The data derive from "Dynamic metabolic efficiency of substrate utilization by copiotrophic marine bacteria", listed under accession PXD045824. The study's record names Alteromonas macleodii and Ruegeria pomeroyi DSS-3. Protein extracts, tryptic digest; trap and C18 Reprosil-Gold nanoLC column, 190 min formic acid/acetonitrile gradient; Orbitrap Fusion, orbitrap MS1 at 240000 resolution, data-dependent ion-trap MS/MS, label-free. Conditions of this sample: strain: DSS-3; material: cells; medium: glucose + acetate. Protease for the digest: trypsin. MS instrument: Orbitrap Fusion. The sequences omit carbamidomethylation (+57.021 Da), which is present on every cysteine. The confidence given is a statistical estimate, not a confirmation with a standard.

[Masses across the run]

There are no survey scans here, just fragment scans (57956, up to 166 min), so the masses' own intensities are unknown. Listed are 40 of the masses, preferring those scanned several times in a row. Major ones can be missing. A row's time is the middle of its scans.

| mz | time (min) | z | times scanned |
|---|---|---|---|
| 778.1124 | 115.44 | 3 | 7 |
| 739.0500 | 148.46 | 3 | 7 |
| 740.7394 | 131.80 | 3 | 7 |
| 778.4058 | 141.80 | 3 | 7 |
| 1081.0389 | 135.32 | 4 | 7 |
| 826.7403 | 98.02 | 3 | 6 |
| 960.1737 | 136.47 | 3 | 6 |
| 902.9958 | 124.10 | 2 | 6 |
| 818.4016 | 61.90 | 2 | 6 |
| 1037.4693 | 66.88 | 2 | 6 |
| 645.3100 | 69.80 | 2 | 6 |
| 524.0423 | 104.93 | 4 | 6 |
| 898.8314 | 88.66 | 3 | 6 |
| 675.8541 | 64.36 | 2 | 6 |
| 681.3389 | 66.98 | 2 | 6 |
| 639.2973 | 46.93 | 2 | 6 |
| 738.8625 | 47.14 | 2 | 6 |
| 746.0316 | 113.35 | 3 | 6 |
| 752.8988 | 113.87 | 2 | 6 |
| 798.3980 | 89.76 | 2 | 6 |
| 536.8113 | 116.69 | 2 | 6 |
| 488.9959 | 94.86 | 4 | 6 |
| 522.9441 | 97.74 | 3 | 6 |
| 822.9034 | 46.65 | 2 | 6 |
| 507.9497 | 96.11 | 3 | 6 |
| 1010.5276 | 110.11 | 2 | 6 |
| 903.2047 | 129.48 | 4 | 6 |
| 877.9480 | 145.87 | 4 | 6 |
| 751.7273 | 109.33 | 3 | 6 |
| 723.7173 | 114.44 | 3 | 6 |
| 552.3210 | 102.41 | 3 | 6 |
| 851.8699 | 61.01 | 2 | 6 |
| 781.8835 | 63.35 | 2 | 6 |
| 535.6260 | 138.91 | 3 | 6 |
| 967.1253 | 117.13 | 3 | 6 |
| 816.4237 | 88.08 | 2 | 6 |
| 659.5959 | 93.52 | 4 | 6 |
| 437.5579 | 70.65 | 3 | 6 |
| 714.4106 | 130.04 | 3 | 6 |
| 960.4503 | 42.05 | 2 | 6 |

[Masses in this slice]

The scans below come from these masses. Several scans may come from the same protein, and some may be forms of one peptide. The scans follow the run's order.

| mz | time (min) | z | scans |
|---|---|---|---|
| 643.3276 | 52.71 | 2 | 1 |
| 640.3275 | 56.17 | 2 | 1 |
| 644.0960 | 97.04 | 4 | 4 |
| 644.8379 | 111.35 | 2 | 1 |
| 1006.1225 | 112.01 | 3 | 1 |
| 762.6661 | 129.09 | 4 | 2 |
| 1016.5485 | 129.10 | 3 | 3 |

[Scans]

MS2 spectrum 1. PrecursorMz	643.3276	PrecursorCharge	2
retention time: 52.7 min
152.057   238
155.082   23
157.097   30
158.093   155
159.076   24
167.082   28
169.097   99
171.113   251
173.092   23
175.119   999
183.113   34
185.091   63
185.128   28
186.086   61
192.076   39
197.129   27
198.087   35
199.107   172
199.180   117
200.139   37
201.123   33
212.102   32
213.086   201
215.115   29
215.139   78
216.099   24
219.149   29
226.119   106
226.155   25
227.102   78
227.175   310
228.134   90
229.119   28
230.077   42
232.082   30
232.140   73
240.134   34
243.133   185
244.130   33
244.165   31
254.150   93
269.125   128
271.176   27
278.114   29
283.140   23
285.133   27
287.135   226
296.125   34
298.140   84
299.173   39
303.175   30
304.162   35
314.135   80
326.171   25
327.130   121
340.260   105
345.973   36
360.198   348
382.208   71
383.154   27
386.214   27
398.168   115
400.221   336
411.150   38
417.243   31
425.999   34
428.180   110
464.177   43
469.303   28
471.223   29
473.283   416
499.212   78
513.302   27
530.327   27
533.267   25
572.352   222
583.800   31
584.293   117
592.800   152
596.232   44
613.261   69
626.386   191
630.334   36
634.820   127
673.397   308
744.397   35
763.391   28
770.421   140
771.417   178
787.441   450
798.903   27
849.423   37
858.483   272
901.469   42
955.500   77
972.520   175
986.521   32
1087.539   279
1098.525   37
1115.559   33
Top hit: TPDNANTVLGAGR
Estimated confidence: firm
Source protein: FAD-dependent oxidoreductase (KBY27_20310, A0A9Q3WR22)
Fragment assignments:
175.119 y1
787.441 y8
473.283 y5
360.198 y4
673.397 y7
1087.539 y11
858.483 y9
171.113 a2
287.135 internal ANT
572.352 y6
213.086 internal PD
972.520 y10
199.107 b2
158.093 y1-NH3
592.800 y12(2+)
770.421 y8-NH3
269.125 internal ANT-H2O
634.820 precursor-NH3(2+)
327.130 internal PDN
584.293 y12-NH3(2+)
398.168 internal PDNA
428.180 b4
314.135 b3
499.212 b5
955.500 y10-NH3
232.140 y2
613.261 b6
185.091 internal PD-CO
186.086 internal NA
596.232 b6-NH3
230.077 internal DN
299.173 internal LGAG
411.150 b4-NH3
198.087 internal NT-H2O
183.113 internal TV-H2O
296.125 b3-H2O
201.123 internal TV
583.800 y12-H2O(2+)
303.175 y3
215.115 y2-NH3
216.099 internal NT

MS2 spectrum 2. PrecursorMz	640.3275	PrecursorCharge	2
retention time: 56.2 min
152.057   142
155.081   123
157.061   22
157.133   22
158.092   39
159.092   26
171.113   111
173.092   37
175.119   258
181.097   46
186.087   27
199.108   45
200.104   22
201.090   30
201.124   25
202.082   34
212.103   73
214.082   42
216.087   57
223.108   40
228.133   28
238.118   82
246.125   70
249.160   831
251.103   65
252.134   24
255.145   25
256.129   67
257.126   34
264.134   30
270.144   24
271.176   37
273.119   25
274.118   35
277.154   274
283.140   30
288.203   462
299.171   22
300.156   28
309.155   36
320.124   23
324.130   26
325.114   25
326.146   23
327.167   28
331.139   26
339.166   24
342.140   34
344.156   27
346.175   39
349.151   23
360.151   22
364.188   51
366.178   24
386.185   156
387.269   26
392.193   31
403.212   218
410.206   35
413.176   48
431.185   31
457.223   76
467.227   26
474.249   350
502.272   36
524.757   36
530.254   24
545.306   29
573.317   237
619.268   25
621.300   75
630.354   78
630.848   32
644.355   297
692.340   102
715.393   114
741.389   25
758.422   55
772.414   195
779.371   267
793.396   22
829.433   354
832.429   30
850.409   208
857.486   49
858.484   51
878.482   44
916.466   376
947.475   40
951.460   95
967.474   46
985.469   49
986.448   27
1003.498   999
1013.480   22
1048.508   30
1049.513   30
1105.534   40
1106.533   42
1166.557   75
Top hit: LYSSGGAAVAPMR
Estimated confidence: firm
Source protein: Dephospho-CoA kinase (coaE, Q5LLN2)
Fragment assignments:
1003.498 y11
249.160 a2
916.466 y10
829.433 y9
474.249 y4
644.355 y6
277.154 b2
175.119 y1
573.317 y5
403.212 y3
772.414 y8
386.185 y3-NH3
715.393 y7
171.113 internal AV
457.223 y4-NH3
1166.557 y12
251.103 internal YS
364.188 b3
1106.533 b12 iso1
223.108 internal YS-CO
1105.534 b12
158.092 y1-NH3
346.175 b3-H2O
257.126 internal GGAA
202.082 internal SGG
186.087 internal GGA
273.119 internal SGGA
299.171 internal GAAV
200.104 internal GAA
Probable co-eluting peptide: ATGPTASASMDIR (2+, m/z 639.31): b2 173.092, y2 288.203, b4 327.167, y5 621.300, y6 692.340, y7 779.371, y8 850.409, y9 951.460, y10 1048.508

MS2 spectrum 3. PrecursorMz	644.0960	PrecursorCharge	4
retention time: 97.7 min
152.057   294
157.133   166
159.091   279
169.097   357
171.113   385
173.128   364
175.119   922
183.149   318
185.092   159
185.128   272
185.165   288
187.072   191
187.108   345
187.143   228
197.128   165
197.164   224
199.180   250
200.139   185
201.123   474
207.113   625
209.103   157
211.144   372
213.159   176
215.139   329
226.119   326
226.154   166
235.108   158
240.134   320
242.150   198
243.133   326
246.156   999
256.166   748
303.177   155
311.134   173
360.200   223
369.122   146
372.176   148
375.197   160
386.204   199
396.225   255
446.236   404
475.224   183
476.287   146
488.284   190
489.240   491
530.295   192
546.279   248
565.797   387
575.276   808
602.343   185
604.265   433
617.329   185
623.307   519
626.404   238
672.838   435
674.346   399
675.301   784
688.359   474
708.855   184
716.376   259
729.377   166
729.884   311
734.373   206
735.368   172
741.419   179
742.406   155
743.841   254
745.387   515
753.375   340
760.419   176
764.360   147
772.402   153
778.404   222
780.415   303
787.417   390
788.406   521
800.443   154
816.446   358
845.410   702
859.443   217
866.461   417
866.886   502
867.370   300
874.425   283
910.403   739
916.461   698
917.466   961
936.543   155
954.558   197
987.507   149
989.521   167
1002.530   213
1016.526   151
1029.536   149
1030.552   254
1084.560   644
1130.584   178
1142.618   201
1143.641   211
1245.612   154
Top hit: AYKLEEVAADKAAKPLEAVEAEAR isolated at M+1
Estimated confidence: good
Source protein: Indole-3-glycerol phosphate synthase (trpC, Q5LRH7)
Fragment assignments:
246.156 y2
175.119 y1
575.276 y5
1084.560 y10
207.113 a2
745.387 y7
446.236 y4
674.346 y6
874.425 y8
734.373 b6
386.204 internal AADK
242.150 internal VAA
375.197 y3
235.108 b2
987.507 y9
372.176 internal LEE
476.287 b4

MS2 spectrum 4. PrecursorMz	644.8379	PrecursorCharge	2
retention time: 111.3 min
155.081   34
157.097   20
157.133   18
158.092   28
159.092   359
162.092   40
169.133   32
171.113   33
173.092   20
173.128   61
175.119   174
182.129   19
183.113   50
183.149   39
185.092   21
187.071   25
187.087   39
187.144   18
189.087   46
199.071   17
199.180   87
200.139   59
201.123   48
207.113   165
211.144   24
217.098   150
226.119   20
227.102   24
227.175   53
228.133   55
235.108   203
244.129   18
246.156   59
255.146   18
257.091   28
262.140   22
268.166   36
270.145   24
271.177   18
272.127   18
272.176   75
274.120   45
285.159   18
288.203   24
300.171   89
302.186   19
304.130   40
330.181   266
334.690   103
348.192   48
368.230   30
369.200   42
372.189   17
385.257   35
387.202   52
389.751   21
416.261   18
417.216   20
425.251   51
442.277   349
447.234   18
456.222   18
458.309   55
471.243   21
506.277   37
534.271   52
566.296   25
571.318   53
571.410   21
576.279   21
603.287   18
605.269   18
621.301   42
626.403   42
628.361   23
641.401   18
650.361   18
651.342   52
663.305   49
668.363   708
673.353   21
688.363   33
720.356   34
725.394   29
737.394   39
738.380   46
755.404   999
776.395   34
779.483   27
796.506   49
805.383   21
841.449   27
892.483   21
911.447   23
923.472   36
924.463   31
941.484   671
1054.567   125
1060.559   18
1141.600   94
Top hit: FSLWSPEGPLR
Estimated confidence: firm
Source protein: 5-formyltetrahydrofolate cyclo-ligase (SPO2954, Q5LP94)
Fragment assignments:
755.404 y7
941.484 y8
159.092 immonium W
442.277 y4
330.181 b3-H2O
235.108 b2
175.119 y1
207.113 a2
217.098 b2-H2O
1054.567 y9
334.690 y6(2+)
1141.600 y10
300.171 internal LW
272.176 internal LW-CO
173.128 internal SL-CO
571.318 y5
651.342 y6-NH3
387.202 internal SLW
534.271 b4
425.251 y4-NH3
183.113 internal SL-H2O
348.192 b3
201.123 internal SL
738.380 y7-NH3
274.120 internal WS
621.301 b5
369.200 y7-H2O(2+)
183.149 internal PL-CO
737.394 y7-H2O
506.277 a4
923.472 y8-H2O
268.166 internal GPL
385.257 y3
155.081 internal GP
924.463 y8-NH3
368.230 y3-NH3
158.092 y1-NH3
187.071 internal EG
227.102 internal PE
288.203 y2
211.144 internal PL
471.243 y8(2+)
185.092 internal SP
157.097 internal SP-CO
271.177 y2-NH3
650.361 y6-H2O
603.287 b5-H2O

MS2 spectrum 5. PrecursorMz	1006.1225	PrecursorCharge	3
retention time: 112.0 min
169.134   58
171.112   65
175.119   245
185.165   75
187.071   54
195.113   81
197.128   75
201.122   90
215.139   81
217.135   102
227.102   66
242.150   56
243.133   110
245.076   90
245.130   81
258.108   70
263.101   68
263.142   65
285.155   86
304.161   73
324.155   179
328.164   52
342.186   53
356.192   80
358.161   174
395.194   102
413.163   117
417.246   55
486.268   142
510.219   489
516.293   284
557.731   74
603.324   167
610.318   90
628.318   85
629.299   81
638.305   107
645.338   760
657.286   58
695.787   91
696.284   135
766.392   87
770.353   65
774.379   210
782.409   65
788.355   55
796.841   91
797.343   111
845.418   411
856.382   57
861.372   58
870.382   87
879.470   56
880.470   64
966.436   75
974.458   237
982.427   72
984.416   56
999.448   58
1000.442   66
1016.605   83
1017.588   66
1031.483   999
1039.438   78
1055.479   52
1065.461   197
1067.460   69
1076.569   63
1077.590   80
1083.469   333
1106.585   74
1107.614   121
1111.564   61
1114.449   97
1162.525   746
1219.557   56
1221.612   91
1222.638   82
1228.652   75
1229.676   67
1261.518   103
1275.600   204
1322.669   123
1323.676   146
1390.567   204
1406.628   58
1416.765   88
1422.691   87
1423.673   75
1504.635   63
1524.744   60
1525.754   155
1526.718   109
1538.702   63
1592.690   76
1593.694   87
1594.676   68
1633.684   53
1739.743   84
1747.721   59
Top hit: unassigned
Seems to contain ions of: VLQCHPSCTPPEADFLMGEAEPMLER (3+, m/z 1005.45): y1 175.119, y2 304.161, y3 417.246, b5 638.305, y5 645.338, y6 774.379, y7 845.418, y8 974.458, b8 982.427, y9 1031.483, b9 1083.469, y10 1162.525, y11 1275.600, b12 1406.628, b14 1592.690, b15 1739.743

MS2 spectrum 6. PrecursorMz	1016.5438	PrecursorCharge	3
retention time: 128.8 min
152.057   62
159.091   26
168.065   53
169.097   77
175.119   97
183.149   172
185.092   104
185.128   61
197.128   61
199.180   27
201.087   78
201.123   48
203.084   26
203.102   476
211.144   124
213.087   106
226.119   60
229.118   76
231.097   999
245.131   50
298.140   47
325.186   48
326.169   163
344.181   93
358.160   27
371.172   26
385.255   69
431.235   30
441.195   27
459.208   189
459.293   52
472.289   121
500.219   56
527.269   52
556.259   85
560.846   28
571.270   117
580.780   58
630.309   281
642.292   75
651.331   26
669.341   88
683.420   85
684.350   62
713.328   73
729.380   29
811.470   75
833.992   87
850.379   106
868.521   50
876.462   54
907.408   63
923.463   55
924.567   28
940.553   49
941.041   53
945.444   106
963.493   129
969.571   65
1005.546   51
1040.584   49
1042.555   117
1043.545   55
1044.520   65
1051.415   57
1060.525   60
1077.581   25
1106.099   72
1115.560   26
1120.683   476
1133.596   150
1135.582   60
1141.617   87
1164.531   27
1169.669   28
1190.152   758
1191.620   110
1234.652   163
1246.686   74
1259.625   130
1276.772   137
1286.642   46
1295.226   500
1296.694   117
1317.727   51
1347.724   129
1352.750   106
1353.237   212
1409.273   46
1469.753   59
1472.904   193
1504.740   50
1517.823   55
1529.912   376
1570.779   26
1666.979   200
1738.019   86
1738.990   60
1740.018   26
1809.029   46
Top hit: TEIDPLPAMAEAAAHGPVGVPVIQGAGLPLR
Estimated confidence: good
Source protein: 5-formyltetrahydrofolate cyclo-ligase (SPO2954, Q5LP94)
Fragment assignments:
231.097 b2
1190.152 y25(2+)
1295.226 y27(2+)
1120.683 y11
203.102 a2
1529.912 y16
1666.979 y17
1472.904 y15
459.208 b4
183.149 internal PL-CO
326.169 b3-H2O
1276.772 y13
211.144 internal PL
213.087 b2-H2O
1352.750 y28(2+)
175.119 y1
344.181 b3
669.341 b6
833.992 y17(2+)
1141.617 y24(2+)
1738.019 y18
556.259 b5
683.420 y7
201.087 internal AE
169.097 internal PA
229.118 internal ID
811.470 y8
1246.686 y26(2+)
1106.099 y23(2+)
385.255 y3
197.128 internal PV
500.219 internal PAMAE
1040.584 y22(2+)
940.553 y20(2+)
201.123 internal ID-CO
1409.273 y29(2+)
1809.029 y19
924.567 y9
560.846 y11(2+)
441.195 b4-H2O
358.160 internal EID
203.084 internal AM
371.172 internal PAMA
651.331 b6-H2O
Probable co-eluting peptide: MLMTGEADMALLDLEGGDAAVSEVPEAEGK (3+, m/z 1017.14): b2 245.131, y6 630.309, y7 729.380, y10 1044.520, y11 1115.560

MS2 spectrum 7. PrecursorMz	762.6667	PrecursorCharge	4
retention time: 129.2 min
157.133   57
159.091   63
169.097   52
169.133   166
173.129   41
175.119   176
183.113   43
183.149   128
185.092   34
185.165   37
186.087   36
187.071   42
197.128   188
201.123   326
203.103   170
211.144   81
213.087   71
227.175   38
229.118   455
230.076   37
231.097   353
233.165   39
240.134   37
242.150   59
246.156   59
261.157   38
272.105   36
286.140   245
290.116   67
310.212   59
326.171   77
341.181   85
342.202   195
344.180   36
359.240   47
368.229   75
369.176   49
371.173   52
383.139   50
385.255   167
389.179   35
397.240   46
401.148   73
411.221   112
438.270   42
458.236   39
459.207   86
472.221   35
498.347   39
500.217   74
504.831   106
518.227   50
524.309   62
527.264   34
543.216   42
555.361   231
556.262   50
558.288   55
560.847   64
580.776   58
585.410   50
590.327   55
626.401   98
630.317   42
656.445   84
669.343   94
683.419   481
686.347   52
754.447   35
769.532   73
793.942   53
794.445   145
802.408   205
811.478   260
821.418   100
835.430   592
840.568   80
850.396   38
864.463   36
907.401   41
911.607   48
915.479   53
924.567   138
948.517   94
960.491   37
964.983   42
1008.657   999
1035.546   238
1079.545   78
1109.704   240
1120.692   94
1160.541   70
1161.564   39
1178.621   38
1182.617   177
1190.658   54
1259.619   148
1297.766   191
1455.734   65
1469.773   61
Same neutral mass as scan 6, at another charge and at about the same time. Recurring here: that scan's b6, y1, y3, y7, y8, y9, y11 and y11(2+).
Top hit: TEIDPLPAMAEAAAHGPVGVPVIQGAGLPLR
Estimated confidence: good
Source protein: 5-formyltetrahydrofolate cyclo-ligase (SPO2954, Q5LP94)
Fragment assignments:
683.419 y7
231.097 b2
811.478 y8
555.361 y5
175.119 y1
203.103 a2
385.255 y3
794.445 y8-NH3
924.567 y9
626.401 y6
1120.692 y11
669.343 b6
459.207 b4
326.171 b3-H2O
368.229 y3-NH3
500.217 internal PAMAE
213.087 b2-H2O
560.847 y11(2+)
310.212 internal PVI
242.150 internal AGL
371.173 internal PAMA
556.262 b5
438.270 internal PVIQ
498.347 y4
344.180 b3
186.087 internal GAG
Probable co-eluting peptide: VEGMTPAALALILAR (2+, m/z 763.44): b2 229.118, y2 246.156, b3 286.140, y3 359.240, b5 518.227, y5 585.410, y6 656.445, y7 769.532, y8 840.568, y9 911.607, y10 1008.657, y11 1109.704, y13 1297.766

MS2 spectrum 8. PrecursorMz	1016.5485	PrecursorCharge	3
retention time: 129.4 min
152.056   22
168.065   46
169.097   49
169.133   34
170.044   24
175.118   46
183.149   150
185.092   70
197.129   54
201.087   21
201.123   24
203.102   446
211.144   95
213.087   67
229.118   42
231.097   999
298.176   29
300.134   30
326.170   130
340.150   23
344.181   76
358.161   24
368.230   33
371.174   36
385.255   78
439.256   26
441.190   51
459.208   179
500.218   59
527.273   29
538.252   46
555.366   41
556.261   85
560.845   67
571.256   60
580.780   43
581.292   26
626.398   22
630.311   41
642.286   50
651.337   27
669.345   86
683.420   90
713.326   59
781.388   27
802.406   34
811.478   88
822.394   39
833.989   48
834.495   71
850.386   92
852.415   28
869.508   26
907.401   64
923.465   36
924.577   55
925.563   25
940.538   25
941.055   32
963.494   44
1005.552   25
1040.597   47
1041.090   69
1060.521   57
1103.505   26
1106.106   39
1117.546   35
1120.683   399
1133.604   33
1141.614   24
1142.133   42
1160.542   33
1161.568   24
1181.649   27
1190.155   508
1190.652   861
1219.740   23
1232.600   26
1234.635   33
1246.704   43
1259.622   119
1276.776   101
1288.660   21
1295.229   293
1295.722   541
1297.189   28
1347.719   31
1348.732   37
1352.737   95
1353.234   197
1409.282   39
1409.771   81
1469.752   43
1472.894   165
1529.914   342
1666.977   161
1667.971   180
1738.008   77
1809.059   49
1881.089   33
Same neutral mass as scan 7, in a different charge state and at about the same time. Shared peaks include that scan's y1, y3, y5, y6, y7, y8, y11 and y11(2+).
Top hit: TEIDPLPAMAEAAAHGPVGVPVIQGAGLPLR
Estimated confidence: firm
Source protein: 5-formyltetrahydrofolate cyclo-ligase (SPO2954, Q5LP94)
Fragment assignments:
231.097 b2
1190.652 y25(2+) iso1
1295.722 y27(2+) iso1
1190.155 y25(2+)
203.102 a2
1120.683 y11
1529.914 y16
1295.229 y27(2+)
1353.234 y28(2+) iso1
1667.971 y17 iso1
459.208 b4
1472.894 y15
1666.977 y17
183.149 internal PL-CO
326.170 b3-H2O
1276.776 y13
211.144 internal PL
1352.737 y28(2+)
683.420 y7
811.478 y8
669.345 b6
556.261 b5
385.255 y3
1738.008 y18
344.181 b3
834.495 y17(2+) iso1
1041.090 y22(2+) iso1
213.087 b2-H2O
560.845 y11(2+)
571.256 internal PAMAEA
500.218 internal PAMAE
197.129 internal PV
1809.059 y19
169.097 internal PA
833.989 y17(2+)
1040.597 y22(2+)
175.118 y1
538.252 b5-H2O
1246.704 y26(2+)
229.118 internal ID
555.366 y5
1409.282 y29(2+)
1106.106 y23(2+)
371.174 internal PAMA
169.133 internal PV-CO
368.230 y3-NH3
1181.649 y25-NH3(2+)
651.337 b6-H2O
439.256 internal IDPL
869.508 y18(2+)
940.538 y20(2+)
1141.614 y24(2+)
358.161 internal EID
201.123 internal ID-CO
1219.740 y12
340.150 internal EID-H2O
626.398 y6
201.087 internal AE

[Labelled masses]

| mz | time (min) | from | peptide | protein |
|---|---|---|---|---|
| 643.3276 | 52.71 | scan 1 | TPDNANTVLGAGR | FAD-dependent oxidoreductase (A0A9Q3WR22) |
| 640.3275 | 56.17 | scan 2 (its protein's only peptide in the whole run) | LYSSGGAAVAPMR | coaE (rests on one peptide) |
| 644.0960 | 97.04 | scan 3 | AYKLEEVAADKAAKPLEAVEAEAR isolated at M+1 | trpC |
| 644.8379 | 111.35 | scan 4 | FSLWSPEGPLR | 5-formyltetrahydrofolate cyclo-ligase (Q5LP94) |
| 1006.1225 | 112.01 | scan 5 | not assigned | - |
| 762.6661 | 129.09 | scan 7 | TEIDPLPAMAEAAAHGPVGVPVIQGAGLPLR | 5-formyltetrahydrofolate cyclo-ligase (Q5LP94) |
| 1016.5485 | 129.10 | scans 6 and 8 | TEIDPLPAMAEAAAHGPVGVPVIQGAGLPLR | 5-formyltetrahydrofolate cyclo-ligase (Q5LP94) |

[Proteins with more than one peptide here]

- Scans 4, 6, 7 and 8: 2 peptides of 5-formyltetrahydrofolate cyclo-ligase (SPO2954, Q5LP94). These scans cover residues 54-95 of its 185 residues.